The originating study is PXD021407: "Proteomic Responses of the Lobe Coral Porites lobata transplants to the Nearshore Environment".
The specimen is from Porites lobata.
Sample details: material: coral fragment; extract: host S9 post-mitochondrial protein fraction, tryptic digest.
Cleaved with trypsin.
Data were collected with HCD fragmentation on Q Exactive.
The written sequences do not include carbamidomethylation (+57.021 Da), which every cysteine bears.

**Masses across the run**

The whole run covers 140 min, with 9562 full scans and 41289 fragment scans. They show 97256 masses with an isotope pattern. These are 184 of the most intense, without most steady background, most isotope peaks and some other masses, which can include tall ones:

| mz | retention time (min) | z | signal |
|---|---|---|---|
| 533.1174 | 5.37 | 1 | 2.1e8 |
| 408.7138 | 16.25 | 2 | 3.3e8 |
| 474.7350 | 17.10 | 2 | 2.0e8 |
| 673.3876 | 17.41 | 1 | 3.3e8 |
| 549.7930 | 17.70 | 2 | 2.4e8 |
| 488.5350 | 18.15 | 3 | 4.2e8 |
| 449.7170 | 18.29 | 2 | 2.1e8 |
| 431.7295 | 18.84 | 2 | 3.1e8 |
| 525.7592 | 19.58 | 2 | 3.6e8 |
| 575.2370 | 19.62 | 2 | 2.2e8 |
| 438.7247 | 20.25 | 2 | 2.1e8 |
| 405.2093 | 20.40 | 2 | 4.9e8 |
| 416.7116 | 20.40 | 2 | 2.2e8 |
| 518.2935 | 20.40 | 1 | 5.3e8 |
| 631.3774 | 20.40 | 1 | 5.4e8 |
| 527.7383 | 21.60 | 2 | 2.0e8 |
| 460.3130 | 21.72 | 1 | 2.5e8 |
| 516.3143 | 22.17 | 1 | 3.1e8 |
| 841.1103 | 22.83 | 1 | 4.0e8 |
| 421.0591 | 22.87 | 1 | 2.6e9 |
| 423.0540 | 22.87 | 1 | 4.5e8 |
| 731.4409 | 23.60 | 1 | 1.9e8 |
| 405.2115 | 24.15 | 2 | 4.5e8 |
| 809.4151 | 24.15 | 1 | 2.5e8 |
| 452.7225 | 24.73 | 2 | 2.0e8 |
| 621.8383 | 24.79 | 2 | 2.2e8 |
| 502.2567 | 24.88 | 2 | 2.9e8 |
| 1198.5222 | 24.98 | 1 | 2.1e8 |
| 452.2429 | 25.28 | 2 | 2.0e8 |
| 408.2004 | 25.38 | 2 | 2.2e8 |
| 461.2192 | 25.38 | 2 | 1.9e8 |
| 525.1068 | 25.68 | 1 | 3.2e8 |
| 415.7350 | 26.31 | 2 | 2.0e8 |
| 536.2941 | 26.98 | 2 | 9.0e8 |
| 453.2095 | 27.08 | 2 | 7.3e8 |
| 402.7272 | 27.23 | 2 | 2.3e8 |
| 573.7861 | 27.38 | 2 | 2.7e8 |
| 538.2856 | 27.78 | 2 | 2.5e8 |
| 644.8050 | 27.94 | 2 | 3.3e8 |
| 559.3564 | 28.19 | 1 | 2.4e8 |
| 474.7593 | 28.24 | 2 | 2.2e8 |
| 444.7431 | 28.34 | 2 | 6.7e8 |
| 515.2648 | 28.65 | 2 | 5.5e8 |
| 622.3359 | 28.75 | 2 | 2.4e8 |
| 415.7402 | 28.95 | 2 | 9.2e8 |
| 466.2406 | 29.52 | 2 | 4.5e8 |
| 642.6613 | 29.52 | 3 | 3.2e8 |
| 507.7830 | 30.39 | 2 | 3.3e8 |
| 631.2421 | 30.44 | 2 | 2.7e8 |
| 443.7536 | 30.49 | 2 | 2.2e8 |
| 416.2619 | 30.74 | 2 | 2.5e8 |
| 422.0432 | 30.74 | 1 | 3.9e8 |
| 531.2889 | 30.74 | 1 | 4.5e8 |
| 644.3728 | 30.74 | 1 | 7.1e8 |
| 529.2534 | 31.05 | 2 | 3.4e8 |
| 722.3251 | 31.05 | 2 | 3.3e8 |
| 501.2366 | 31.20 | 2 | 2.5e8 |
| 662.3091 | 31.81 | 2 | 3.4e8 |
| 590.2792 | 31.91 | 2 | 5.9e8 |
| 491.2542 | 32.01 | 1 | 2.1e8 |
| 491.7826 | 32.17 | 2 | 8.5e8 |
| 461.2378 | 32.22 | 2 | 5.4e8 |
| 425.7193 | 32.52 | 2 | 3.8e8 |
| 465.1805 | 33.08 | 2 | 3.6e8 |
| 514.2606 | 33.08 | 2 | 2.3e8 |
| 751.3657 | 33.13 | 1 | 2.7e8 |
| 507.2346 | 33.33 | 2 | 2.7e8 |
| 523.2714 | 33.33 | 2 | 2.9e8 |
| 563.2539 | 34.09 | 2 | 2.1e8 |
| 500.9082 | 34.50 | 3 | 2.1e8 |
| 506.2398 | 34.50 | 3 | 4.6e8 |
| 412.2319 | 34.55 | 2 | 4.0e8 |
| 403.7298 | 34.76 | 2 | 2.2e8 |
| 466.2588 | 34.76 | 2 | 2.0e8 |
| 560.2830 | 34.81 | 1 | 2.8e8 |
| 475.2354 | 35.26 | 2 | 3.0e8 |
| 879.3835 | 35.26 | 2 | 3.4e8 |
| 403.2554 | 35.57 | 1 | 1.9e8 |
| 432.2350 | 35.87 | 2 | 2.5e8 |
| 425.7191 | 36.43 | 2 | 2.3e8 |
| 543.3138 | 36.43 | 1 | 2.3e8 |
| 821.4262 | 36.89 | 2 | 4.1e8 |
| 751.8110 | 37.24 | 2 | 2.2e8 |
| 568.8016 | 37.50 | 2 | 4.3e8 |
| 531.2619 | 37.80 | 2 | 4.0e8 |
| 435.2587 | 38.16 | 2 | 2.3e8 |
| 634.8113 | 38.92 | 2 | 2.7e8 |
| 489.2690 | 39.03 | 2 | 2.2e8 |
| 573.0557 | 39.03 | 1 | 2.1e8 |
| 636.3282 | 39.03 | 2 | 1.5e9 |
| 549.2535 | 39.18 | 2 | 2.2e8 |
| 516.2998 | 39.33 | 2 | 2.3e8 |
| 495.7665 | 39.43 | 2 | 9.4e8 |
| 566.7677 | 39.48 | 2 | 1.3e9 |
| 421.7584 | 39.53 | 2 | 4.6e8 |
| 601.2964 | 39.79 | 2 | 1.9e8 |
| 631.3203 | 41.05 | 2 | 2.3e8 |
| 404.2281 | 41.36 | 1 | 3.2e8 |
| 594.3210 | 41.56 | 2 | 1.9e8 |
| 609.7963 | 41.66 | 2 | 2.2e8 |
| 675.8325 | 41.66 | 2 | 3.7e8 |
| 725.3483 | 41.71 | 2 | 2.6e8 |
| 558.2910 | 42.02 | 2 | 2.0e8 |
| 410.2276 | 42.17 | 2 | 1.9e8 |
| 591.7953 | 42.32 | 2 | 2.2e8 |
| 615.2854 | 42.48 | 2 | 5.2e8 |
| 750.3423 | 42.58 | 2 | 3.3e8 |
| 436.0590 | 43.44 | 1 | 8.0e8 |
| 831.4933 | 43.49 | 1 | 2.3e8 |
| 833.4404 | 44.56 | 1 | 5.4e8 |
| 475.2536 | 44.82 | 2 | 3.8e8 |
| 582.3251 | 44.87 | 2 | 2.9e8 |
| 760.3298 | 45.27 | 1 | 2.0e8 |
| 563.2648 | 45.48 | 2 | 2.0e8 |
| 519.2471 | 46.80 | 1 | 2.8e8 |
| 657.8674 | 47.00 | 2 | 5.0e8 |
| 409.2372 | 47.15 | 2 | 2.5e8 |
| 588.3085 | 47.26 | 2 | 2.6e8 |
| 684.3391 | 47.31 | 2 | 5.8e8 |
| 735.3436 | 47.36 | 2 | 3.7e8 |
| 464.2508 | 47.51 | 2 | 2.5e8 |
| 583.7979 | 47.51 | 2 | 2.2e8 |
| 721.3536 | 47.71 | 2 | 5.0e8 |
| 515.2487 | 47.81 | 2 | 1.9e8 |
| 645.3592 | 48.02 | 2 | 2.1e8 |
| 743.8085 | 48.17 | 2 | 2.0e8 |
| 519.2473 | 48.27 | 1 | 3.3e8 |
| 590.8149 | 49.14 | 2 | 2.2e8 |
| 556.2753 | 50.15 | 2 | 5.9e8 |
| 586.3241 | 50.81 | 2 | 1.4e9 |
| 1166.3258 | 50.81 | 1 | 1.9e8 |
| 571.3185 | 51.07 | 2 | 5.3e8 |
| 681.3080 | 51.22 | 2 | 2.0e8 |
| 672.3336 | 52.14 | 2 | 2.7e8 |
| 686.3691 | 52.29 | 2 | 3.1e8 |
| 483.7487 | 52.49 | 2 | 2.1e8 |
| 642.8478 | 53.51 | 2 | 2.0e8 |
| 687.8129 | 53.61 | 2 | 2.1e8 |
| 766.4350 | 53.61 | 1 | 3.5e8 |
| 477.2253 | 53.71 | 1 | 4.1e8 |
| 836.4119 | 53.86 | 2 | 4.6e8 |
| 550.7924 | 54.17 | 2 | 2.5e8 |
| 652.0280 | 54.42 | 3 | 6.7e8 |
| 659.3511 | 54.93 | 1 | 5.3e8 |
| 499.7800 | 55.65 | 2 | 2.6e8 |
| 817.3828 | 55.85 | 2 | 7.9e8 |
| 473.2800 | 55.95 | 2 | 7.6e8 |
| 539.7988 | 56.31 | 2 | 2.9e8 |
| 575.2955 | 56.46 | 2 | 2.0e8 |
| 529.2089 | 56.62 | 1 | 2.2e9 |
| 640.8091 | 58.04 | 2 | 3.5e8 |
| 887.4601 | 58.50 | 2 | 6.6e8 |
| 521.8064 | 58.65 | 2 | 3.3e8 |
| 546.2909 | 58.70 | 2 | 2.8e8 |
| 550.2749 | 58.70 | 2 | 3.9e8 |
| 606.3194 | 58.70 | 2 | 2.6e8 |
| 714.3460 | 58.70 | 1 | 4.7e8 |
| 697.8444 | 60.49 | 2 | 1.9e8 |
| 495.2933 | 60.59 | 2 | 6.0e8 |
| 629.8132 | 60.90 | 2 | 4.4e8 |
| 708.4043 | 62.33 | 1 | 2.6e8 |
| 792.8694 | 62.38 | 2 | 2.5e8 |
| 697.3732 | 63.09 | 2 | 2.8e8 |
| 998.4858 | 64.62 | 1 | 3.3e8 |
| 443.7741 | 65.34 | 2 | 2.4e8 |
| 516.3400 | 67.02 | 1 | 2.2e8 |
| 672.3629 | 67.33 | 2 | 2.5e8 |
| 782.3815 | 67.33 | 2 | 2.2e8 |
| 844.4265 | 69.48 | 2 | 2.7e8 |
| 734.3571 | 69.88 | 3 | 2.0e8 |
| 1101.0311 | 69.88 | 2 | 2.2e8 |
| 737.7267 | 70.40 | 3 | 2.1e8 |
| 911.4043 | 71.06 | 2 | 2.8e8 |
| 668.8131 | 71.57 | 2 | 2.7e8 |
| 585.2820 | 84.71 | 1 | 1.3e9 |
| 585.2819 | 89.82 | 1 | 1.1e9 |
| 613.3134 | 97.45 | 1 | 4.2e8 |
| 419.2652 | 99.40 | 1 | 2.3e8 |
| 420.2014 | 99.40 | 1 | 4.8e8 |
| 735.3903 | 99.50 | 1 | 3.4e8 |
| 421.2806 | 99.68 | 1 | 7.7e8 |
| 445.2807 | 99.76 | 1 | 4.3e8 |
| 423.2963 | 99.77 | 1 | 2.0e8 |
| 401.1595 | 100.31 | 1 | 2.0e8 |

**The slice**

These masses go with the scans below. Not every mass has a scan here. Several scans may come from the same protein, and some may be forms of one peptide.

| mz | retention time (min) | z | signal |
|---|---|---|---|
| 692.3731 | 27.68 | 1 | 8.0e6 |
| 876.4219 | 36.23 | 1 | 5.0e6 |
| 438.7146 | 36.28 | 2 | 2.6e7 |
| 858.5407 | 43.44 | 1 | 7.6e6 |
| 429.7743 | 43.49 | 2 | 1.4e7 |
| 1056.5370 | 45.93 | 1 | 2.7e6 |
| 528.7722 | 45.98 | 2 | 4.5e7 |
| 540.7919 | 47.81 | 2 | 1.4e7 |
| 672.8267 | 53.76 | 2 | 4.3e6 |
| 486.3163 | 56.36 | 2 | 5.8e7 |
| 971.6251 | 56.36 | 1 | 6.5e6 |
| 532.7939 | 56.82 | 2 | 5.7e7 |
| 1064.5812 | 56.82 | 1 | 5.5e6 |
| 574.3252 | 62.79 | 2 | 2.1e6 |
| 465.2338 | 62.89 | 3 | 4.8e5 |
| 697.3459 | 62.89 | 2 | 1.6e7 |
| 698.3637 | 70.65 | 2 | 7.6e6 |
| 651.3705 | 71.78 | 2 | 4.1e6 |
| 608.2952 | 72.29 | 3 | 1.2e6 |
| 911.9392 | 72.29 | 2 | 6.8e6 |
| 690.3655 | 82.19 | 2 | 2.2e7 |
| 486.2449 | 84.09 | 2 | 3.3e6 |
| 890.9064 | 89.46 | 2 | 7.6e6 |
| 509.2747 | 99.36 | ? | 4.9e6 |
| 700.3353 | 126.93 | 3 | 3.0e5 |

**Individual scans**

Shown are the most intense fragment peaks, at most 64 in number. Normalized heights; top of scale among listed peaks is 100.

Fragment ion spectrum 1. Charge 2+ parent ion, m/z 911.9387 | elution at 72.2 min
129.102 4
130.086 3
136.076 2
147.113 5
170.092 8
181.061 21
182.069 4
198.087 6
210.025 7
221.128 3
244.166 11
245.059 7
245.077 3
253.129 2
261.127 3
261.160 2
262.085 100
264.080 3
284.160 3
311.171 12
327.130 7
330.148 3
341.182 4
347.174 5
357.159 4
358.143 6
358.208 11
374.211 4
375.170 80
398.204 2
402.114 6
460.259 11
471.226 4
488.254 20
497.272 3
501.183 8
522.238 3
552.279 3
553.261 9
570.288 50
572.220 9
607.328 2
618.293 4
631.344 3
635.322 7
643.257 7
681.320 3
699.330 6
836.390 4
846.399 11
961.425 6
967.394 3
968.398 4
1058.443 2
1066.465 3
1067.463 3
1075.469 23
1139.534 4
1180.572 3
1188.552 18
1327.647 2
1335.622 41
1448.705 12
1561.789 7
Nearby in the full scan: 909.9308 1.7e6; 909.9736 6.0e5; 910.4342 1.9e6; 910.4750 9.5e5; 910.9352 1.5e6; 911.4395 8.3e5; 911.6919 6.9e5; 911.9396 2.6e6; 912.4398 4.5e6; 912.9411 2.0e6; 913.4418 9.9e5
Fragment assignments:
- 129.102: y1-H2O
- 130.086: y1-NH3
- 147.113: y1
- 198.087: b2-CH4SO
- 244.166: y2
- 245.059: b2-NH3
- 261.127: internal M(ox)L
- 261.160: internal IF
- 262.085: b2
- 311.171: b3-CH4SO
- 327.130: internal PDN
- 341.182: y3-NH3
- 347.174: a3
- 357.159: b3-H2O
- 358.143: b3-NH3
- 358.208: y3
- 374.211: internal M(ox)LI
- 375.170: b3
- 460.259: a4
- 471.226: b4-NH3
- 488.254: b4
- 552.279: y5-H2O
- 553.261: y5-NH3
- 570.288: y5
- 607.328: a5
- 618.293: b5-NH3
- 635.322: b5
- 681.320: y6-H2O
- 699.330: y6
- 846.399: y7
- 961.425: y8
- 1058.443: y9-NH3
- 1075.469: y9
- 1188.552: y10
- 1335.622: y11
- 1448.705: y12
- 1561.789: y13
Peptide call: NM(ox)LIFINDFEPDNPK
How sure: firm
Protein: Rab GDP dissociation inhibitor (PLOB_00019207, A0ABN8RGQ6)

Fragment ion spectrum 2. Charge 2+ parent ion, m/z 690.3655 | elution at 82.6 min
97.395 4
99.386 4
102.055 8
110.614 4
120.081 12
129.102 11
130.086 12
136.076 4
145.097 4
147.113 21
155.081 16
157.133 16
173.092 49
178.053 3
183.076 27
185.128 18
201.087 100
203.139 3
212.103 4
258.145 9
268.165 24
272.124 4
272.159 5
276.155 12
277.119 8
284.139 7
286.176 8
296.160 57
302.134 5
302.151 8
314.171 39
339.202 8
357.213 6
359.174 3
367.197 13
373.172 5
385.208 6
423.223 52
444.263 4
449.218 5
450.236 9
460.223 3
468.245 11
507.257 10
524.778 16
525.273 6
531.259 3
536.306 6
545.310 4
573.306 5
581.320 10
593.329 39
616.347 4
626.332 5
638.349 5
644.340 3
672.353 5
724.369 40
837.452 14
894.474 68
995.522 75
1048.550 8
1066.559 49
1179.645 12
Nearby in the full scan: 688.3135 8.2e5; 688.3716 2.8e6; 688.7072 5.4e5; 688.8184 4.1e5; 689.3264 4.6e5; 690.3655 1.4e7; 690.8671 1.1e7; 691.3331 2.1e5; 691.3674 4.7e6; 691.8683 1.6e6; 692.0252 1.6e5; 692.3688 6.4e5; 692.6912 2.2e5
Fragment assignments:
- 102.055: a1
- 120.081: immonium F
- 129.102: y1-H2O
- 130.086: y1-NH3
- 147.113: y1
- 157.133: internal AL-CO
- 173.092: a2
- 183.076: b2-H2O
- 185.128: internal AL
- 201.087: b2
- 258.145: y2-H2O
- 272.159: internal TGL
- 276.155: y2
- 277.119: internal FE
- 286.176: a3
- 296.160: b3-H2O
- 302.151: internal GLM
- 314.171: b3
- 357.213: a4
- 359.174: internal GLMG
- 367.197: b4-H2O
- 385.208: b4
- 423.223: y3
- 449.218: internal MGIF
- 468.245: b5-H2O
- 524.778: y10-H2O²⁺
- 536.306: y4
- 581.320: y11-H2O²⁺
- 593.329: y5
- 638.349: b7-H2O
- 724.369: y6
- 837.452: y7
- 894.474: y8
- 995.522: y9
- 1048.550: y10-H2O
- 1066.559: y10
- 1179.645: y11
Peptide call: EALATGLMGIFEK
How sure: firm
Protein: Rab GDP dissociation inhibitor (PLOB_00019207, A0ABN8RGQ6)

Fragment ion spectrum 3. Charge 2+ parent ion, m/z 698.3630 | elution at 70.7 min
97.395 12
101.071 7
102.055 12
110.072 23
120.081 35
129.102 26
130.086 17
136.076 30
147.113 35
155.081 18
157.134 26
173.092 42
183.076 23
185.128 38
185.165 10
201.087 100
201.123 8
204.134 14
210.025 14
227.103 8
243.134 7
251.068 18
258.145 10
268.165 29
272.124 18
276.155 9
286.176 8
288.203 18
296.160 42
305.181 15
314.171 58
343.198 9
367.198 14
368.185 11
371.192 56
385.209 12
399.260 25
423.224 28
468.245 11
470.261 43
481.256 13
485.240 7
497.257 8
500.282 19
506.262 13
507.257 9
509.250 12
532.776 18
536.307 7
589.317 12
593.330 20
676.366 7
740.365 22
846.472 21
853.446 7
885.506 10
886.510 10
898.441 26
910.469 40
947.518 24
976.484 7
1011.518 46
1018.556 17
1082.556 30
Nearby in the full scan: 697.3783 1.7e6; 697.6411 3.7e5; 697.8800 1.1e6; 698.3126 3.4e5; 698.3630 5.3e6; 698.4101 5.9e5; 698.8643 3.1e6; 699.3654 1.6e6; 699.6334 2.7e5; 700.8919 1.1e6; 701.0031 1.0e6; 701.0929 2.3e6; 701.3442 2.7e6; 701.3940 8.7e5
Against scan 2, the neutral mass is about 16.00 Da heavier. Shared peaks include scan 2's b2, b3, b4, y1, y2, y3, y4 and y5. Moved by the same mass: scan 2's y6 to 740.365, y7 to 853.446, y8 to 910.469, y9 to 1011.518, y10 to 1082.556.
Fragment assignments:
- 102.055: a1
- 120.081: immonium F
- 129.102: y1-H2O
- 130.086: y1-NH3
- 147.113: y1
- 157.134: internal AL-CO
- 173.092: a2
- 183.076: b2-H2O
- 185.128: internal AL
- 201.087: b2
- 258.145: y2-H2O
- 276.155: y2
- 286.176: a3
- 296.160: b3-H2O
- 314.171: b3
- 343.198: internal LATG
- 367.198: b4-H2O
- 385.209: b4
- 423.224: y3
- 468.245: b5-H2O
- 497.257: y9-H2O²⁺
- 506.262: y9²⁺
- 532.776: y10-H2O²⁺
- 536.307: y4
- 589.317: y11-H2O²⁺
- 593.330: y5
- 676.366: y6-CH4SO
- 740.365: y6
- 846.472: y8-CH4SO
- 853.446: y7
- 910.469: y8
- 947.518: y9-CH4SO
- 1011.518: y9
- 1018.556: y10-CH4SO
- 1082.556: y10
Peptide call: EALATGLM(ox)GIFEK
How sure: firm
Protein: Rab GDP dissociation inhibitor (PLOB_00019207, A0ABN8RGQ6)

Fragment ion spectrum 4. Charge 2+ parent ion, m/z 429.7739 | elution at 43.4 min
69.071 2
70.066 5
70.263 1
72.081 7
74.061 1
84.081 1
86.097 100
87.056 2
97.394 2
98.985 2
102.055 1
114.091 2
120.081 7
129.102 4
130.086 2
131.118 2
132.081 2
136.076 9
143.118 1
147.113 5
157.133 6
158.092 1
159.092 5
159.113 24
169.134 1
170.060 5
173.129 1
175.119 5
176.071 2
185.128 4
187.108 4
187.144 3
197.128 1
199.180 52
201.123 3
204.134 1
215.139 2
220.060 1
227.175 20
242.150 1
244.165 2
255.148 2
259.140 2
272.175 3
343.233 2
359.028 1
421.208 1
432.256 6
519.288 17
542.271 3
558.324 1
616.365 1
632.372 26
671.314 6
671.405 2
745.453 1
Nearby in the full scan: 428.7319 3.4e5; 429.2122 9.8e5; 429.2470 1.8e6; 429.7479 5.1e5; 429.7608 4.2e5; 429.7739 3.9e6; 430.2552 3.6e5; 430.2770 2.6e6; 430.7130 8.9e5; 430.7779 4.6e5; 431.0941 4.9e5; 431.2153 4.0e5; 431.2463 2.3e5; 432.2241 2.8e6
Fragment assignments:
- 72.081: immonium V
- 74.061: immonium T
- 86.097: immonium L/I
- 158.092: y1-NH3
- 173.129: internal IS-CO
- 175.119: y1
- 199.180: a2
- 201.123: internal IS
- 227.175: b2
- 259.140: y2-NH3
- 432.256: y4
- 519.288: y5
- 632.372: y6
- 745.453: y7
Peptide call: LIISGVTR
How sure: firm
Protein: Rab GDP dissociation inhibitor (PLOB_00019207, A0ABN8RGQ6)

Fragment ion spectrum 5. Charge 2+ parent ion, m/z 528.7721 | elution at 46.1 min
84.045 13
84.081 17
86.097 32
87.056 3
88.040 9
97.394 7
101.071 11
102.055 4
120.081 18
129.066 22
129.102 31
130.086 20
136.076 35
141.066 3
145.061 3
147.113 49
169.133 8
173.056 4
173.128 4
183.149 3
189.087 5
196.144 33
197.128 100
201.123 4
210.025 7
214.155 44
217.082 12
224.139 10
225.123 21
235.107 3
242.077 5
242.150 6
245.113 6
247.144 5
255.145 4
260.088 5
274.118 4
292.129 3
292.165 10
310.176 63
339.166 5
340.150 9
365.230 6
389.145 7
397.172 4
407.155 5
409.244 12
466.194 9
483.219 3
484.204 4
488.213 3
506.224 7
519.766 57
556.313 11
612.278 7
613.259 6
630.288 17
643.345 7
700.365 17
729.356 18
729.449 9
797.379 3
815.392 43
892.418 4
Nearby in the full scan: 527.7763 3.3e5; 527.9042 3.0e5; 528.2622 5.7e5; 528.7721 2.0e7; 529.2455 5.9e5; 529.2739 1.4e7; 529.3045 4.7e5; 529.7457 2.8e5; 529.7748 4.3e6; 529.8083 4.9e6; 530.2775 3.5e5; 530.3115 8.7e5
Fragment assignments:
- 84.045: immonium Q-NH3
- 84.081: immonium K-NH3
- 86.097: immonium L/I
- 88.040: immonium D
- 101.071: a1
- 120.081: immonium F
- 129.102: y1-H2O
- 130.086: y1-NH3
- 136.076: immonium Y
- 145.061: internal GS
- 147.113: y1
- 173.056: internal DG
- 214.155: a2
- 224.139: b2-H2O
- 225.123: b2-NH3
- 235.107: internal SF
- 242.077: internal DGS-H2O
- 242.150: b2
- 247.144: internal FV
- 260.088: internal DGS
- 274.118: internal GSF-H2O
- 292.129: internal GSF
- 292.165: y2-H2O
- 310.176: y2
- 339.166: b3-H2O
- 340.150: b3-NH3
- 397.172: b4-NH3
- 407.155: internal DGSF
- 409.244: y3
- 483.219: b5-H2O
- 484.204: b5-NH3
- 519.766: p-H2O²⁺
- 556.313: y4
- 630.288: b6-H2O
- 643.345: y5
- 700.365: y6
- 729.356: b7-H2O
- 797.379: y7-H2O
- 815.392: y7
- 892.418: b8-H2O
Peptide call: QIDGSFVYK
How sure: firm
Protein: Rab GDP dissociation inhibitor (PLOB_00019207, A0ABN8RGQ6)

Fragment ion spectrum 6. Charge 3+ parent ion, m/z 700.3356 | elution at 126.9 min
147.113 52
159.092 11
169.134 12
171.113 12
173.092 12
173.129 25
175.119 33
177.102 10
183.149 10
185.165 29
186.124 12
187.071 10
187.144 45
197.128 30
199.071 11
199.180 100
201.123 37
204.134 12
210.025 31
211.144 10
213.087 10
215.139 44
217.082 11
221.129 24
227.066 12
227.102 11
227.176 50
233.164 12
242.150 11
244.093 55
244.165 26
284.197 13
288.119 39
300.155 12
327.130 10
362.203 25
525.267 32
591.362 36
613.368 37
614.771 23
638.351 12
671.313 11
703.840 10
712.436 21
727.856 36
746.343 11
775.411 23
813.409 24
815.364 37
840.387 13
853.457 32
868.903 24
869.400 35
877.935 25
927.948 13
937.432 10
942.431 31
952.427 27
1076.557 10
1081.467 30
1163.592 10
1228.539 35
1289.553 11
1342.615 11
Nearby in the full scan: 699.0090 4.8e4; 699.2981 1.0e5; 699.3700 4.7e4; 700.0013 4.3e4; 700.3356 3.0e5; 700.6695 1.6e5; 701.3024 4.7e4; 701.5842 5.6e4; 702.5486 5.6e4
Fragment assignments:
- 147.113: y1
- 173.092: y4-NH3²⁺
- 186.124: y2-H2O
- 187.144: a2
- 197.128: b2-H2O
- 204.134: y2
- 215.139: b2
- 362.203: b3
- 525.267: y5
- 638.351: y6
- 703.840: y13²⁺
- 775.411: y7
- 840.387: y16²⁺
- 868.903: b16²⁺
- 869.400: b16²⁺+i
- 942.431: y18²⁺
- 1076.557: y10
- 1163.592: y11
Peptide call: LTFGGTDENSGMLHLYSAGK with an M+1 precursor
How sure: firm
Protein: L-dopachrome isomerase (PLOB_00017640, A0ABN8NIG0)

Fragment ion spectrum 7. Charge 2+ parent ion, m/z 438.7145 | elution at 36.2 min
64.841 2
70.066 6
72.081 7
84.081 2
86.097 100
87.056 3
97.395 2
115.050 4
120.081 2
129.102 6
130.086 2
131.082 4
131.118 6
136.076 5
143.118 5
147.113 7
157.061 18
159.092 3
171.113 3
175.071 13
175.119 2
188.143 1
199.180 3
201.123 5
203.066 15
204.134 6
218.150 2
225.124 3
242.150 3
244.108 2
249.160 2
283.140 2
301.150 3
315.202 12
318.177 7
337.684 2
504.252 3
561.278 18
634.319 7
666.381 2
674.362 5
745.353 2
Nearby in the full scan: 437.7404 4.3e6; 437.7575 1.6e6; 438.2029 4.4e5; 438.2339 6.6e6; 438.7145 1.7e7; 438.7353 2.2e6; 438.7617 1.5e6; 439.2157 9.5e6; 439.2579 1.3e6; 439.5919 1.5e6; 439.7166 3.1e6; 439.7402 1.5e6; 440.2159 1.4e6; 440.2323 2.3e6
Fragment assignments:
- 84.081: immonium K-NH3
- 86.097: immonium L/I
- 87.056: immonium N
- 129.102: y1-H2O
- 130.086: y1-NH3
- 143.118: internal LG-CO
- 147.113: y1
- 159.092: immonium W
- 171.113: internal LG
- 175.071: a2
- 203.066: b2
- 204.134: y2
- 244.108: internal GW
- 301.150: y3-NH3
- 318.177: y3
- 337.684: y6²⁺
- 504.252: y4
- 561.278: y5
- 674.362: y6
Peptide call: SDLGWNGK
How sure: firm
Protein: L-dopachrome isomerase (PLOB_00017640, A0ABN8NIG0)

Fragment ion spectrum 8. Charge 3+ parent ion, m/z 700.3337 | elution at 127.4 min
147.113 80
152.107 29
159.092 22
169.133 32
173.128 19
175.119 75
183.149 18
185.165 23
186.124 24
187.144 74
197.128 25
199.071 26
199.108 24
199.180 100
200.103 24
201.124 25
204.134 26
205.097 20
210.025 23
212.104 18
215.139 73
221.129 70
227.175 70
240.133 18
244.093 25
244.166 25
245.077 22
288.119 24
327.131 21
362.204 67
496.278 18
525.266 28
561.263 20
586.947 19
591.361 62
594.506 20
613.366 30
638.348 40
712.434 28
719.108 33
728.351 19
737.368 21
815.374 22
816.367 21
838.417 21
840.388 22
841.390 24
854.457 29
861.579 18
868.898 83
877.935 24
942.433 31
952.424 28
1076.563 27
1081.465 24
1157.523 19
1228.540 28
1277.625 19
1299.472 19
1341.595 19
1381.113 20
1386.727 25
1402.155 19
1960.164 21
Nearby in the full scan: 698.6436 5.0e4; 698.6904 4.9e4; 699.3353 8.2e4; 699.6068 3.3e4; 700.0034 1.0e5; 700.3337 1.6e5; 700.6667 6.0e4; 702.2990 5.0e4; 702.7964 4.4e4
Fragment assignments:
- 147.113: y1
- 186.124: y2-H2O
- 187.144: a2
- 197.128: b2-H2O
- 204.134: y2
- 215.139: b2
- 362.204: b3
- 525.266: y5
- 638.348: y6
- 840.388: y16²⁺
- 868.898: b16²⁺
- 942.433: y18²⁺
- 1076.563: y10
- 1277.625: y12
Peptide call: LTFGGTDENSGMLHLYSAGK with an M+1 precursor
How sure: firm
Protein: L-dopachrome isomerase (PLOB_00017640, A0ABN8NIG0)

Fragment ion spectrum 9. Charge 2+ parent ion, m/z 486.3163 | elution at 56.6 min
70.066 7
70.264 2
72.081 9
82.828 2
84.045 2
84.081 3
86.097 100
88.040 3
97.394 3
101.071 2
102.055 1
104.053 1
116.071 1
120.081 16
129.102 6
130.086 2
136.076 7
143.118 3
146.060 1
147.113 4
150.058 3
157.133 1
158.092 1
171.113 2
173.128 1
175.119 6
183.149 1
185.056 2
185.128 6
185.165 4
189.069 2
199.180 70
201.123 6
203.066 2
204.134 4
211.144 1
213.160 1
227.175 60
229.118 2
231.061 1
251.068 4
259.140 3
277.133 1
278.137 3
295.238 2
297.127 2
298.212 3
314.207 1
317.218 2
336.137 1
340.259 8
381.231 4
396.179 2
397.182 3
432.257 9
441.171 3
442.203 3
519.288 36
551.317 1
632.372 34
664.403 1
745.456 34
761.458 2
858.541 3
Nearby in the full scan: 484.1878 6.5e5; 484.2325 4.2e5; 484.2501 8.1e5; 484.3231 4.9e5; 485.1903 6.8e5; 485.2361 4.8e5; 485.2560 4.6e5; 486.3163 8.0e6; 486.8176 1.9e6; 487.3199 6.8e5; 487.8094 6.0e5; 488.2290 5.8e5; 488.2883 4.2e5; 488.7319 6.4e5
Relative to scan 4, the neutral mass is about 113.08 Da heavier. Shared peaks include scan 4's b2, y1, y4, y5, y6 and y7.
Fragment assignments:
- 72.081: immonium V
- 86.097: immonium L/I
- 158.092: y1-NH3
- 173.128: internal IS-CO
- 175.119: y1
- 199.180: a2
- 201.123: internal IS
- 227.175: b2
- 259.140: y2-NH3
- 314.207: internal IIS
- 340.259: b3
- 432.257: y4
- 519.288: y5
- 632.372: y6
- 745.456: y7
- 858.541: y8
Peptide call: LLIISGVTR
How sure: good
Protein: Rab GDP dissociation inhibitor (PLOB_00019207, A0ABN8RGQ6)

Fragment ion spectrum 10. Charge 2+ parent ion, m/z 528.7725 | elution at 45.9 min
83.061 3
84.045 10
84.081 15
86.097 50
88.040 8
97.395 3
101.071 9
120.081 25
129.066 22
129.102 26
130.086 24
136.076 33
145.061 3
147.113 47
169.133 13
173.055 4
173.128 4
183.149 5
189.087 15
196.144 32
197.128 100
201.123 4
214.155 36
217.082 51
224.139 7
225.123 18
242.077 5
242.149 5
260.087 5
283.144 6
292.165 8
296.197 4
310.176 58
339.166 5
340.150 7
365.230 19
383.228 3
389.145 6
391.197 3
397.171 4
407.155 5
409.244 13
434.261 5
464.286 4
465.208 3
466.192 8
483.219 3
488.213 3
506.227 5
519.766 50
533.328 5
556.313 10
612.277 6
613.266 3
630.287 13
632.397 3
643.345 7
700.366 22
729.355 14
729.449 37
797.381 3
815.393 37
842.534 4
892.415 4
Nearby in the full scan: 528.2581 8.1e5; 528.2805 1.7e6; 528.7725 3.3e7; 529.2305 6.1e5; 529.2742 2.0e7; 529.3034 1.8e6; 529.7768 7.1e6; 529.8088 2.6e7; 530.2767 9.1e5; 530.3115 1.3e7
Same precursor as scan 5 and at about the same time. Recurring here: that scan's b2, y1, y2, y3, y4, y5, y6 and y7.
Fragment assignments:
- 84.045: immonium Q-NH3
- 84.081: immonium K-NH3
- 86.097: immonium L/I
- 88.040: immonium D
- 101.071: a1
- 120.081: immonium F
- 129.102: y1-H2O
- 130.086: y1-NH3
- 136.076: immonium Y
- 145.061: internal GS
- 147.113: y1
- 173.055: internal DG
- 214.155: a2
- 224.139: b2-H2O
- 225.123: b2-NH3
- 242.077: internal DGS-H2O
- 242.149: b2
- 260.087: internal DGS
- 292.165: y2-H2O
- 310.176: y2
- 339.166: b3-H2O
- 340.150: b3-NH3
- 391.197: internal GSFV
- 397.171: b4-NH3
- 407.155: internal DGSF
- 409.244: y3
- 483.219: b5-H2O
- 519.766: p-H2O²⁺
- 556.313: y4
- 630.287: b6-H2O
- 643.345: y5
- 700.366: y6
- 729.355: b7-H2O
- 797.381: y7-H2O
- 815.393: y7
- 892.415: b8-H2O
Peptide call: QIDGSFVYK
How sure: firm
Protein: Rab GDP dissociation inhibitor (PLOB_00019207, A0ABN8RGQ6)

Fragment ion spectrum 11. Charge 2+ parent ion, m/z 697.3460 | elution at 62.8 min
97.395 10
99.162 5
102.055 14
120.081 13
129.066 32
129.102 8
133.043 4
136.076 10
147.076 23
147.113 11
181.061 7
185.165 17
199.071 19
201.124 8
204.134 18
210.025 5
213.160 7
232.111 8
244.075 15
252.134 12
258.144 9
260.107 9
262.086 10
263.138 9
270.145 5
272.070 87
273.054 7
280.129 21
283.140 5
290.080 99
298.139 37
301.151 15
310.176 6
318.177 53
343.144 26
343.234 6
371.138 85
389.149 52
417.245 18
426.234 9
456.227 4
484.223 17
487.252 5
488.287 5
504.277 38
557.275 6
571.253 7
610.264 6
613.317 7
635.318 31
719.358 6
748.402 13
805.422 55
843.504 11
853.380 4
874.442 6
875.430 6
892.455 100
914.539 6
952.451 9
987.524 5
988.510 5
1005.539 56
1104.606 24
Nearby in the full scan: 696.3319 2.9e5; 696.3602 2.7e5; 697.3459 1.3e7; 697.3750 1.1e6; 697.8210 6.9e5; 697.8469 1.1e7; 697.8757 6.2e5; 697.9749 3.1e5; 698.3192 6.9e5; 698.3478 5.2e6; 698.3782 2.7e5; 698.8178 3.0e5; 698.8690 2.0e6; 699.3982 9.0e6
Fragment assignments:
- 102.055: a1
- 129.102: y1-H2O
- 133.043: immonium C(cam)
- 147.113: y1
- 185.165: internal VL-CO
- 201.124: internal LS
- 204.134: y2
- 213.160: internal VL
- 232.111: internal CV-CO
- 258.144: internal LSG
- 260.107: internal CV
- 262.086: a2
- 272.070: b2-H2O
- 290.080: b2
- 301.151: y3-NH3
- 318.177: y3
- 371.138: b3-H2O
- 389.149: b3
- 417.245: y4
- 484.223: b4-H2O
- 487.252: y5-NH3
- 504.277: y5
- 571.253: b5-H2O
- 635.318: y6
- 748.402: y7
- 805.422: y8
- 874.442: y9-H2O
- 875.430: y9-NH3
- 892.455: y9
- 987.524: y10-H2O
- 988.510: y10-NH3
- 1005.539: y10
- 1104.606: y11
Peptide call: ECVLSGLMSVNGK
How sure: firm
Protein: Rab GDP dissociation inhibitor (PLOB_00019207, A0ABN8RGQ6)

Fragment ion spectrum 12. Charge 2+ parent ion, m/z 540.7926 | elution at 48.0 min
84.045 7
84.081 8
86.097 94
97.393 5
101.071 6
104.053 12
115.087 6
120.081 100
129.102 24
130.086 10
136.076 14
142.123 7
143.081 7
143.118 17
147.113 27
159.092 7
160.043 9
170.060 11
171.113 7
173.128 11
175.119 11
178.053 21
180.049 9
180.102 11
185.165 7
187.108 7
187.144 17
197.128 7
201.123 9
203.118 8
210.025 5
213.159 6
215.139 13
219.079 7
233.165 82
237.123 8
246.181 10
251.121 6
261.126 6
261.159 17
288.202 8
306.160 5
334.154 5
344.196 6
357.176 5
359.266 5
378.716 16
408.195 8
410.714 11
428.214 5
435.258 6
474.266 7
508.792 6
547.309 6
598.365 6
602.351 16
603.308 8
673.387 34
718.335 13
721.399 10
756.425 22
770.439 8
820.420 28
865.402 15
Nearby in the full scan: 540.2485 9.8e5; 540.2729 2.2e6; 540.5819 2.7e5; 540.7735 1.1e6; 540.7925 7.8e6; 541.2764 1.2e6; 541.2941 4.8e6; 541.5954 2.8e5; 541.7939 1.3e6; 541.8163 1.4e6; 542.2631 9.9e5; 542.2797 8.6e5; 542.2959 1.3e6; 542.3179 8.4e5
Fragment assignments:
- 84.045: immonium E-H2O
- 84.081: immonium K-NH3
- 86.097: immonium L/I
- 104.053: immonium M
- 120.081: immonium F
- 129.102: y1-H2O
- 130.086: y1-NH3
- 147.113: y1
- 185.165: internal LV-CO
- 213.159: internal LV
- 219.079: internal M(ox)A
- 233.165: a2
- 246.181: y2
- 261.126: internal LM(ox)
- 261.159: b2
- 344.196: b3-CH4SO
- 357.176: internal GGEL
- 359.266: y3
- 378.716: y8-CH4SO²⁺
- 408.195: b3
- 410.714: y8²⁺
- 508.792: p-CH4SO²⁺
- 602.351: y6
- 673.387: y7
- 756.425: y8-CH4SO
- 820.420: y8
Peptide call: FLM(ox)AGGELVK
How sure: firm
Protein: Rab GDP dissociation inhibitor (PLOB_00019207, A0ABN8RGQ6)

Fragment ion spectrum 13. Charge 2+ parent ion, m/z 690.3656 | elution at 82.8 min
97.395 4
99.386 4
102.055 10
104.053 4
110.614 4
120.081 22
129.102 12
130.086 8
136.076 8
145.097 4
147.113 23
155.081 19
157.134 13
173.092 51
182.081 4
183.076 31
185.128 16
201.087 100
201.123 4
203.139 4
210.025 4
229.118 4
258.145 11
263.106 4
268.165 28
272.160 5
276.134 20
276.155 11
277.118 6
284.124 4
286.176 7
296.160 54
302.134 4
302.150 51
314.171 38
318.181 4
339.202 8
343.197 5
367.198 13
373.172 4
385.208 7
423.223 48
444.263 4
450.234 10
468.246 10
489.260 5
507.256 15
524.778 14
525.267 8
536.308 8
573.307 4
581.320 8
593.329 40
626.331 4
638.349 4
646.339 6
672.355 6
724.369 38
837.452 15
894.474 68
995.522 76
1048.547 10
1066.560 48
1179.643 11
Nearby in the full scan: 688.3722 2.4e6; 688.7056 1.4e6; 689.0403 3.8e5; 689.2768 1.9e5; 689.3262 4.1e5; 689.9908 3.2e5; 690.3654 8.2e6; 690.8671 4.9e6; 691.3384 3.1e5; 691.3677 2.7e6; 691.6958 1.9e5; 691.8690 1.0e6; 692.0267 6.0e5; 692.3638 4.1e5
Same precursor as scan 2 and at about the same time. The peaks in common include scan 2's y4, y5, y6, y7, y8, y9, y10 and y11.
Fragment assignments:
- 102.055: a1
- 104.053: immonium M
- 120.081: immonium F
- 129.102: y1-H2O
- 130.086: y1-NH3
- 147.113: y1
- 157.134: internal AL-CO
- 173.092: a2
- 183.076: b2-H2O
- 185.128: internal AL
- 201.087: b2
- 258.145: y2-H2O
- 272.160: internal TGL
- 276.155: y2
- 277.118: internal FE
- 286.176: a3
- 296.160: b3-H2O
- 314.171: b3
- 318.181: internal GIF
- 343.197: internal LATG
- 367.198: b4-H2O
- 385.208: b4
- 423.223: y3
- 468.246: b5-H2O
- 489.260: y9-H2O²⁺
- 524.778: y10-H2O²⁺
- 525.267: b6-H2O
- 536.308: y4
- 581.320: y11-H2O²⁺
- 593.329: y5
- 638.349: b7-H2O
- 724.369: y6
- 837.452: y7
- 894.474: y8
- 995.522: y9
- 1048.547: y10-H2O
- 1066.560: y10
- 1179.643: y11
Peptide call: EALATGLMGIFEK
How sure: firm
Protein: Rab GDP dissociation inhibitor (PLOB_00019207, A0ABN8RGQ6)

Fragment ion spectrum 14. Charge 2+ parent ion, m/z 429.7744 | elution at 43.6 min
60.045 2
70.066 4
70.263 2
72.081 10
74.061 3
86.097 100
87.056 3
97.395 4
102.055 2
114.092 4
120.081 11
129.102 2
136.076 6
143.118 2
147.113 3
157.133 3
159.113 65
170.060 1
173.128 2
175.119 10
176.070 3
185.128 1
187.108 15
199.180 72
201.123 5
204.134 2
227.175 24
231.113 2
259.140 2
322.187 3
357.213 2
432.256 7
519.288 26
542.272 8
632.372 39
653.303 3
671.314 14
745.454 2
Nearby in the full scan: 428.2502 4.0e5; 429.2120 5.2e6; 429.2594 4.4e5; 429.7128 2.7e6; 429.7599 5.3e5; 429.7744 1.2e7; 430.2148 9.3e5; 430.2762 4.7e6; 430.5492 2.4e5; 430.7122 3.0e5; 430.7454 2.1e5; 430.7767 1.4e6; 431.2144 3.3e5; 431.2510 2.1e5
Same precursor as scan 4 and at about the same time. Recurring here: that scan's b2, y1, y4, y5, y6 and y7.
Fragment assignments:
- 60.045: immonium S
- 72.081: immonium V
- 74.061: immonium T
- 86.097: immonium L/I
- 173.128: internal IS-CO
- 175.119: y1
- 199.180: a2
- 201.123: internal IS
- 227.175: b2
- 259.140: y2-NH3
- 357.213: internal ISGV
- 432.256: y4
- 519.288: y5
- 632.372: y6
- 745.454: y7
Peptide call: LIISGVTR
How sure: firm
Protein: Rab GDP dissociation inhibitor (PLOB_00019207, A0ABN8RGQ6)

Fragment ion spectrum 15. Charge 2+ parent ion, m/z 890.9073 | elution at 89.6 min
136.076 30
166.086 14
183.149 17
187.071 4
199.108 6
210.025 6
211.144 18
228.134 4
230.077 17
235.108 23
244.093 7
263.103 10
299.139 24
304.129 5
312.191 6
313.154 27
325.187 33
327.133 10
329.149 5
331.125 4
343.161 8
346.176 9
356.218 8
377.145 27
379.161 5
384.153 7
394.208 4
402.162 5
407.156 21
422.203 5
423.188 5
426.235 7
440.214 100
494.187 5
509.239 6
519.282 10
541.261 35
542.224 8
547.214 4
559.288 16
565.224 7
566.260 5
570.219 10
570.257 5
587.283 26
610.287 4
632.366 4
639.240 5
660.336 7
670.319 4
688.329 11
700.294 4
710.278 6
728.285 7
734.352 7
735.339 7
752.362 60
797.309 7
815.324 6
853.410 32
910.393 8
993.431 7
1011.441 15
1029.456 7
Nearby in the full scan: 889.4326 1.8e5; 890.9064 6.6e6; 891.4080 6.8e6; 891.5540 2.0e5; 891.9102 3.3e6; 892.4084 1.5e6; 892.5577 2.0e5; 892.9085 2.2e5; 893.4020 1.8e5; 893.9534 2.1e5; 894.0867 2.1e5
Fragment assignments:
- 136.076: immonium Y
- 166.086: y1
- 244.093: internal GGE
- 299.139: a2
- 312.191: internal ITP
- 313.154: y2
- 325.187: internal PLN
- 327.133: b2
- 331.125: internal GGES
- 343.161: internal LND
- 377.145: internal NDF
- 384.153: b3
- 407.156: internal YGGE
- 426.235: internal TPLN
- 440.214: internal PLND
- 542.224: y4
- 570.219: b5
- 587.283: internal PLNDF
- 639.240: b6-H2O
- 700.294: a7
- 710.278: b7-H2O
- 728.285: b7
- 734.352: y6-H2O
- 735.339: y6-NH3
- 752.362: y6
- 797.309: b8-H2O
- 815.324: b8
- 853.410: y7
- 910.393: b9-H2O
- 1011.441: b10-H2O
- 1029.456: b10
Peptide call: YYGGESASITPLNDFF
How sure: firm
Protein: Rab GDP dissociation inhibitor (PLOB_00019207, A0ABN8RGQ6)

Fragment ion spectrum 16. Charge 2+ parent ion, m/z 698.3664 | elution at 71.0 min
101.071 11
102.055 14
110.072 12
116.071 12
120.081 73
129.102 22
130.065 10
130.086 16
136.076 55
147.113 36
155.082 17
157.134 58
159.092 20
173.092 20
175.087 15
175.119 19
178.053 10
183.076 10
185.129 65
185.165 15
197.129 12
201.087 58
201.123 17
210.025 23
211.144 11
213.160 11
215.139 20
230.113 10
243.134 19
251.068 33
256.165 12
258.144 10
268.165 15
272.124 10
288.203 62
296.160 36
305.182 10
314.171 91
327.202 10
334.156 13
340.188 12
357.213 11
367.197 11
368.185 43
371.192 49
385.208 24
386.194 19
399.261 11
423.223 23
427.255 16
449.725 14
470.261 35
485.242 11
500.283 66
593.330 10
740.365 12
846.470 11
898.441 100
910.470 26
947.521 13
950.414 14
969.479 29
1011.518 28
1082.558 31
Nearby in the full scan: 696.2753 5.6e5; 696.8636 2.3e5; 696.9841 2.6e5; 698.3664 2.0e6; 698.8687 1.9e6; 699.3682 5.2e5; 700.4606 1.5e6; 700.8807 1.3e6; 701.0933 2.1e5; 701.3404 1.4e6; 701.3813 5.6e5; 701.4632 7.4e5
The same precursor as scan 3 and at about the same time. Shared peaks include scan 3's b4, y1, y3, y5, y6, y8, y9 and y10.
Fragment assignments:
- 102.055: a1
- 120.081: immonium F
- 129.102: y1-H2O
- 130.086: y1-NH3
- 147.113: y1
- 173.092: a2
- 183.076: b2-H2O
- 201.087: b2
- 230.113: internal ATG
- 256.165: internal ALA
- 258.144: y2-H2O
- 296.160: b3-H2O
- 314.171: b3
- 357.213: a4
- 367.197: b4-H2O
- 385.208: b4
- 423.223: y3
- 593.330: y5
- 740.365: y6
- 846.470: y8-CH4SO
- 910.470: y8
- 947.521: y9-CH4SO
- 1011.518: y9
- 1082.558: y10
Peptide call: EALATGLM(ox)GIFEK
How sure: firm
Protein: Rab GDP dissociation inhibitor (PLOB_00019207, A0ABN8RGQ6)

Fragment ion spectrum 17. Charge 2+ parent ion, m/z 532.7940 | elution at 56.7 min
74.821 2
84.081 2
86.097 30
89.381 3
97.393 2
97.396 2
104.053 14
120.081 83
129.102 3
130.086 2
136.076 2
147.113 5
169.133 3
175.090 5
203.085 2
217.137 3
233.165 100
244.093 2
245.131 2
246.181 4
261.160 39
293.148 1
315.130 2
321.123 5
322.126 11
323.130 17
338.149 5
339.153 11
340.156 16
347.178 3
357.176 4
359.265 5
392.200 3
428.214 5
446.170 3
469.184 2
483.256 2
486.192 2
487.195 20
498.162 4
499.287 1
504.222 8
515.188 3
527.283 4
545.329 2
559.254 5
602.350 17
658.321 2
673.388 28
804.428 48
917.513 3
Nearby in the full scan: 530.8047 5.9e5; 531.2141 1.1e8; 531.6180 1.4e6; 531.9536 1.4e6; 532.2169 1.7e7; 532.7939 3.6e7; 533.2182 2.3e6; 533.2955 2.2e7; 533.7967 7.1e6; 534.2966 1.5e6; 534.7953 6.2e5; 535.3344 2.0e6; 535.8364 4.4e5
Compared with scan 12, the neutral mass is about 16.00 Da lighter. Recurring here: that scan's b2, y1, y2, y3, y6 and y7. Shifted by that mass: that scan's b3 to 392.200, y8 to 804.428.
Fragment assignments:
- 84.081: immonium K-NH3
- 86.097: immonium L/I
- 104.053: immonium M
- 120.081: immonium F
- 129.102: y1-H2O
- 130.086: y1-NH3
- 147.113: y1
- 175.090: internal MA-CO
- 203.085: internal MA
- 217.137: internal LM-CO
- 233.165: a2
- 244.093: internal GGE
- 245.131: internal LM
- 246.181: y2
- 261.160: b2
- 315.130: internal AGGE
- 357.176: internal GGEL
- 359.265: y3
- 392.200: b3
- 545.329: y5
- 602.350: y6
- 673.388: y7
- 804.428: y8
- 917.513: y9
Peptide call: FLMAGGELVK
How sure: firm
Protein: Rab GDP dissociation inhibitor (PLOB_00019207, A0ABN8RGQ6)

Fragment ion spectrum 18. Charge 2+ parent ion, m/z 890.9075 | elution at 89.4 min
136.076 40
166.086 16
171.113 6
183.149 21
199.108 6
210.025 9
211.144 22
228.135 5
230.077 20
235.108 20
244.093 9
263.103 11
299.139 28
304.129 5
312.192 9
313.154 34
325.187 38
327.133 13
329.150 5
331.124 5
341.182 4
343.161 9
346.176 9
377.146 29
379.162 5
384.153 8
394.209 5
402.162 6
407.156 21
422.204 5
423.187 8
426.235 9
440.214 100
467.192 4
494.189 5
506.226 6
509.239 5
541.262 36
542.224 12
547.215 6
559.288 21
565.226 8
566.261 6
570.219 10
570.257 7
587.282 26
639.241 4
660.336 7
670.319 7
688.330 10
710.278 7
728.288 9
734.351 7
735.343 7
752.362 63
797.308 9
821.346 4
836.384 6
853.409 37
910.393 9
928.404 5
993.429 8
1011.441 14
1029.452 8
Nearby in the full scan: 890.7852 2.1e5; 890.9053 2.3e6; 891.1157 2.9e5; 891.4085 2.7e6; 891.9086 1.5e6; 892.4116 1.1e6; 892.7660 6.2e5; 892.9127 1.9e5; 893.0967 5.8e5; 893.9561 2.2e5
Same precursor as scan 15 and at about the same time. Shared peaks include scan 15's b5, b7, b10, y1, y2, y4, y6 and y7.
Fragment assignments:
- 136.076: immonium Y
- 166.086: y1
- 244.093: internal GGE
- 299.139: a2
- 312.192: internal ITP
- 313.154: y2
- 325.187: internal PLN
- 327.133: b2
- 331.124: internal GGES
- 343.161: internal LND
- 377.146: internal NDF
- 384.153: b3
- 407.156: internal YGGE
- 426.235: internal TPLN
- 440.214: internal PLND
- 542.224: y4
- 570.219: b5
- 587.282: internal PLNDF
- 639.241: b6-H2O
- 710.278: b7-H2O
- 728.288: b7
- 734.351: y6-H2O
- 752.362: y6
- 797.308: b8-H2O
- 836.384: y7-NH3
- 853.409: y7
- 910.393: b9-H2O
- 928.404: b9
- 1011.441: b10-H2O
- 1029.452: b10
Peptide call: YYGGESASITPLNDFF
How sure: firm
Protein: Rab GDP dissociation inhibitor (PLOB_00019207, A0ABN8RGQ6)

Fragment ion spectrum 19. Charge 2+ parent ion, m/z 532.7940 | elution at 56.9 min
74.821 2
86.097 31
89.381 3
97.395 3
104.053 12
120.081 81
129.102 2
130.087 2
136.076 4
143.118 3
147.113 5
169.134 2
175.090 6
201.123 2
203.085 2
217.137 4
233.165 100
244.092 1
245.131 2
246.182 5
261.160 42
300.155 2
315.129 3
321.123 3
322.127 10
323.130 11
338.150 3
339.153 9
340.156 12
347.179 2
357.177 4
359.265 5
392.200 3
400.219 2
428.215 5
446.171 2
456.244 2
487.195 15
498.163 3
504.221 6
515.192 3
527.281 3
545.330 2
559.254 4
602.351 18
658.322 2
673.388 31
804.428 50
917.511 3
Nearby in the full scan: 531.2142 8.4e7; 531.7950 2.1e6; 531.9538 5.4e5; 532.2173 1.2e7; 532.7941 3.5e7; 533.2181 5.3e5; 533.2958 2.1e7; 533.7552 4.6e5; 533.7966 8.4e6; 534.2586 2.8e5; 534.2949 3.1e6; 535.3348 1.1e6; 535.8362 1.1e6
Same precursor as scan 17 and at about the same time. Shared peaks include that scan's y1, y2, y3, y5, y6, y7, y8 and y9.
Fragment assignments:
- 86.097: immonium L/I
- 104.053: immonium M
- 120.081: immonium F
- 129.102: y1-H2O
- 130.087: y1-NH3
- 147.113: y1
- 175.090: internal MA-CO
- 203.085: internal MA
- 217.137: internal LM-CO
- 233.165: a2
- 244.092: internal GGE
- 245.131: internal LM
- 246.182: y2
- 261.160: b2
- 300.155: internal GEL
- 315.129: internal AGGE
- 357.177: internal GGEL
- 359.265: y3
- 392.200: b3
- 545.330: y5
- 602.351: y6
- 673.388: y7
- 804.428: y8
- 917.511: y9
Peptide call: FLMAGGELVK
How sure: firm
Protein: Rab GDP dissociation inhibitor (PLOB_00019207, A0ABN8RGQ6)

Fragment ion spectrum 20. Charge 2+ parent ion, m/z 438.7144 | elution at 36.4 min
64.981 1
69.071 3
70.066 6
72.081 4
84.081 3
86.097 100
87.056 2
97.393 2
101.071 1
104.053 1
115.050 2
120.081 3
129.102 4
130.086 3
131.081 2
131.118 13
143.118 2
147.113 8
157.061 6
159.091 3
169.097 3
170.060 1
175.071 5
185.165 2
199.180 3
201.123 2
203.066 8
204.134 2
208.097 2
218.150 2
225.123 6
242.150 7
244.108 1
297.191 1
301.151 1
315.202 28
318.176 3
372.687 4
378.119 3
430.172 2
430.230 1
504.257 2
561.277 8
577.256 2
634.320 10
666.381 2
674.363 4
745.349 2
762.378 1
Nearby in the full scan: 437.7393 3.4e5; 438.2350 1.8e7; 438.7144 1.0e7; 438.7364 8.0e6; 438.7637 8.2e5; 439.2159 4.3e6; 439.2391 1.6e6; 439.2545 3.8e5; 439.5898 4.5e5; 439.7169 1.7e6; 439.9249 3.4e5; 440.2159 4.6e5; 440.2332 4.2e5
The same precursor as scan 7 and at about the same time. The peaks in common include scan 7's b2, y1, y2, y3, y4, y5 and y6.
Fragment assignments:
- 84.081: immonium K-NH3
- 86.097: immonium L/I
- 87.056: immonium N
- 129.102: y1-H2O
- 130.086: y1-NH3
- 147.113: y1
- 159.091: immonium W
- 175.071: a2
- 203.066: b2
- 204.134: y2
- 244.108: internal GW
- 301.151: y3-NH3
- 318.176: y3
- 504.257: y4
- 561.277: y5
- 674.363: y6
Peptide call: SDLGWNGK
How sure: firm
Protein: L-dopachrome isomerase (PLOB_00017640, A0ABN8NIG0)

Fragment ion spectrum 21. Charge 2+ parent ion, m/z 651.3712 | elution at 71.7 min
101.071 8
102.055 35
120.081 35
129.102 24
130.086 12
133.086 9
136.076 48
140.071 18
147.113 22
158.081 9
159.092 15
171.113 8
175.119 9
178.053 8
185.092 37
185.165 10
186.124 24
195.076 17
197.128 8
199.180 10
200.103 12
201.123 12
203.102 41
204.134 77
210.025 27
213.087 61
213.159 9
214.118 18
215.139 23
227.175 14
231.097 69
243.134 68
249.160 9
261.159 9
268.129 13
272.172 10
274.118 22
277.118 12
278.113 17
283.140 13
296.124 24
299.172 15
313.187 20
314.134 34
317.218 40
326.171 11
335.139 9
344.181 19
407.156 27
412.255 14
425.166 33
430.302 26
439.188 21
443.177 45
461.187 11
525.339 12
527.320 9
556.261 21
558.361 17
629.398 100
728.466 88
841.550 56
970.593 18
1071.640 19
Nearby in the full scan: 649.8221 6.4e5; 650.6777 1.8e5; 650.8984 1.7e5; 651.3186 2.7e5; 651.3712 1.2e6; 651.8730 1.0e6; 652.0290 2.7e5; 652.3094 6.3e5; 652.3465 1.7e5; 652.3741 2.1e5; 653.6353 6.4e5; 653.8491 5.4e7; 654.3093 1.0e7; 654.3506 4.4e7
Fragment assignments:
- 101.071: immonium Q
- 102.055: a1
- 129.102: y1-H2O
- 130.086: y1-NH3
- 147.113: y1
- 171.113: internal VA
- 185.165: internal LV-CO
- 186.124: y2-H2O
- 199.180: internal LL-CO
- 200.103: internal AQ
- 203.102: a2
- 204.134: y2
- 213.087: b2-H2O
- 213.159: internal LV
- 215.139: internal EL-CO
- 227.175: internal LL
- 231.097: b2
- 243.134: internal EL
- 299.172: internal VAQ
- 313.187: internal AQL
- 314.134: b3-H2O
- 317.218: y3
- 326.171: internal TEL-H2O
- 344.181: internal TEL
- 412.255: internal LVAQ
- 430.302: y4
- 443.177: b4-H2O
- 461.187: b4
- 527.320: y10-H2O²⁺
- 556.261: b5-H2O
- 558.361: y5
- 629.398: y6
- 728.466: y7
- 841.550: y8
- 970.593: y9
- 1071.640: y10
Peptide call: ETTELVAQLLGK
How sure: firm
Protein: L-dopachrome isomerase (PLOB_00017640, A0ABN8NIG0)

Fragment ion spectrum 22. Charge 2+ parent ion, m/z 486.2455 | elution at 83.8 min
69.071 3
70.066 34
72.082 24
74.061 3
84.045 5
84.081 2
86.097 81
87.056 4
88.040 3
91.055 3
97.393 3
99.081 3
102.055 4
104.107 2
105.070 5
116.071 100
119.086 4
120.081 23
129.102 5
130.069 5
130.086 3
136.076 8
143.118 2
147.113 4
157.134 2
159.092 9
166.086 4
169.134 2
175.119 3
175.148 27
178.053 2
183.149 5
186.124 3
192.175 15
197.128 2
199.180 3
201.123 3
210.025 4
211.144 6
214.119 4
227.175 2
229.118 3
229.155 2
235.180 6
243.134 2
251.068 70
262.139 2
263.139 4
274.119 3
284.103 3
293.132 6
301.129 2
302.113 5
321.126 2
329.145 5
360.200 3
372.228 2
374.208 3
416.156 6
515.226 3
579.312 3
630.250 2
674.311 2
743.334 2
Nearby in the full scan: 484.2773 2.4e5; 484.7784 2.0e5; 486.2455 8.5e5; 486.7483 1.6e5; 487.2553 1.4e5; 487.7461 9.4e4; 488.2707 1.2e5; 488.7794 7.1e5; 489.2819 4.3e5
Fragment assignments:
- 70.066: immonium P
- 72.082: immonium V
- 86.097: immonium L/I
- 87.056: immonium N
- 88.040: a1
- 116.071: y1
- 159.092: immonium W
- 186.124: internal NV-CO
- 199.180: internal LI-CO
- 201.123: internal DL-CO
- 211.144: y2-H2O
- 214.119: internal NV
- 227.175: internal LI
- 229.118: internal DL
- 229.155: y2
- 274.119: a2
- 284.103: b2-H2O
- 301.129: internal WN
- 302.113: b2
- 329.145: internal NVD
- 416.156: b3
- 515.226: b4
- 630.250: b5
- 743.334: b6
Peptide call: DWNVDLIP
How sure: firm
Protein: Rab GDP dissociation inhibitor (PLOB_00019207, A0ABN8RGQ6)

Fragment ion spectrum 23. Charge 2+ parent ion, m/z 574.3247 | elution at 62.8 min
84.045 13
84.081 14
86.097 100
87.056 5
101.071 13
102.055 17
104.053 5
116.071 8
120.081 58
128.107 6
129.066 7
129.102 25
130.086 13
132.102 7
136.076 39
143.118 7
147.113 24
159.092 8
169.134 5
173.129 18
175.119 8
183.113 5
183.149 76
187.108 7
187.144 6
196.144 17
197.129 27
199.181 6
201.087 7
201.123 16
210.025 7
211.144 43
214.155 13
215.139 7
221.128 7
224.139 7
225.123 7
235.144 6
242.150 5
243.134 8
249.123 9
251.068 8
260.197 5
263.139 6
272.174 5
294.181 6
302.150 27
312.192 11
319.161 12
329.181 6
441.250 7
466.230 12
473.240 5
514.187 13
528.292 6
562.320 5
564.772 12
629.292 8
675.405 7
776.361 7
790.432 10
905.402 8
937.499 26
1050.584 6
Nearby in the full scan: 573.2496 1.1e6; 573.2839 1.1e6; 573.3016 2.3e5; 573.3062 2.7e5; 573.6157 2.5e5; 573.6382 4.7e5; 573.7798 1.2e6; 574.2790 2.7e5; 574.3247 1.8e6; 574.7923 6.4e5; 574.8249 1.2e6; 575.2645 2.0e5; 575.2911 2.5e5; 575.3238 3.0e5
Fragment assignments:
- 84.081: immonium K-NH3
- 86.097: immonium L/I
- 87.056: immonium N
- 120.081: immonium F
- 129.102: y1-H2O
- 130.086: y1-NH3
- 147.113: y1
- 183.149: a2
- 187.144: internal LT-CO
- 197.129: internal LT-H2O
- 211.144: b2
- 215.139: internal LT
- 473.240: b4
- 562.320: y5
- 675.405: y6
- 790.432: y7
- 937.499: y8
- 1050.584: y9
Peptide call: PLFDLTTNVK
How sure: firm
Protein: L-dopachrome isomerase (PLOB_00017640, A0ABN8NIG0)

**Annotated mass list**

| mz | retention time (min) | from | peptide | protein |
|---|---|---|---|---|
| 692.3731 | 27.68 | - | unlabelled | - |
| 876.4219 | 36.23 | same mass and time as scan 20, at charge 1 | SDLGWNGK | L-dopachrome isomerase (A0ABN8NIG0) |
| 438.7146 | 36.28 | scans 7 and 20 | SDLGWNGK | L-dopachrome isomerase (A0ABN8NIG0) |
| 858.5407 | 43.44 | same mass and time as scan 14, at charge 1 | LIISGVTR | Rab GDP dissociation inhibitor (A0ABN8RGQ6) |
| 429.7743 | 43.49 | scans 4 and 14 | LIISGVTR | Rab GDP dissociation inhibitor (A0ABN8RGQ6) |
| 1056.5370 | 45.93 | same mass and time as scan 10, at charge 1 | QIDGSFVYK | Rab GDP dissociation inhibitor (A0ABN8RGQ6) |
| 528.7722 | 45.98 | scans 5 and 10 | QIDGSFVYK | Rab GDP dissociation inhibitor (A0ABN8RGQ6) |
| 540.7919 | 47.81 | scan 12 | FLM(ox)AGGELVK | Rab GDP dissociation inhibitor (A0ABN8RGQ6) |
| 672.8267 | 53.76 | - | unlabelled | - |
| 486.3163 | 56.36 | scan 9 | LLIISGVTR | Rab GDP dissociation inhibitor (A0ABN8RGQ6) |
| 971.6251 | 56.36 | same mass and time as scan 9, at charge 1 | LLIISGVTR | Rab GDP dissociation inhibitor (A0ABN8RGQ6) |
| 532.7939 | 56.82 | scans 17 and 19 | FLMAGGELVK | Rab GDP dissociation inhibitor (A0ABN8RGQ6) |
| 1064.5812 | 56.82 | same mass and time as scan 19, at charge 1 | FLMAGGELVK | Rab GDP dissociation inhibitor (A0ABN8RGQ6) |
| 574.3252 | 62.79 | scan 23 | PLFDLTTNVK | L-dopachrome isomerase (A0ABN8NIG0) |
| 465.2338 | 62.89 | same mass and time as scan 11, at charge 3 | ECVLSGLMSVNGK | Rab GDP dissociation inhibitor (A0ABN8RGQ6) |
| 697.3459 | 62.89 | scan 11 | ECVLSGLMSVNGK | Rab GDP dissociation inhibitor (A0ABN8RGQ6) |
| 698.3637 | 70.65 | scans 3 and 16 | EALATGLM(ox)GIFEK | Rab GDP dissociation inhibitor (A0ABN8RGQ6) |
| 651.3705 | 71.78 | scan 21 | ETTELVAQLLGK | L-dopachrome isomerase (A0ABN8NIG0) |
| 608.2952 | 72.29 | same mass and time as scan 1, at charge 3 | NM(ox)LIFINDFEPDNPK | Rab GDP dissociation inhibitor (A0ABN8RGQ6) |
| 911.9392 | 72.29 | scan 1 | NM(ox)LIFINDFEPDNPK | Rab GDP dissociation inhibitor (A0ABN8RGQ6) |
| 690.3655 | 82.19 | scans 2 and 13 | EALATGLMGIFEK | Rab GDP dissociation inhibitor (A0ABN8RGQ6) |
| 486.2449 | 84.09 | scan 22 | DWNVDLIP | Rab GDP dissociation inhibitor (A0ABN8RGQ6) |
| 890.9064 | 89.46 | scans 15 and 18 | YYGGESASITPLNDFF | Rab GDP dissociation inhibitor (A0ABN8RGQ6) |
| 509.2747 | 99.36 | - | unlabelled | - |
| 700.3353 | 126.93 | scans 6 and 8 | LTFGGTDENSGMLHLYSAGK with an M+1 precursor | L-dopachrome isomerase (A0ABN8NIG0) |

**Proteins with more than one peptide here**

- Scans 1, 2, 3, 4, 5, 9, 10, 11, 12, 13, 14, 15, 16, 17, 18, 19 and 22: 9 peptides of Rab GDP dissociation inhibitor (PLOB_00019207, A0ABN8RGQ6). These scans cover residues 16-28, 38-53, 71-78, 80-98, 104-112, 126-138 and 143-157 of its 448 residues.
- Scans 6, 7, 8, 20, 21 and 23: 4 peptides of L-dopachrome isomerase (PLOB_00017640, A0ABN8NIG0). These scans cover residues 2-11, 20-31, 46-65 and 103-110 of its 113 residues.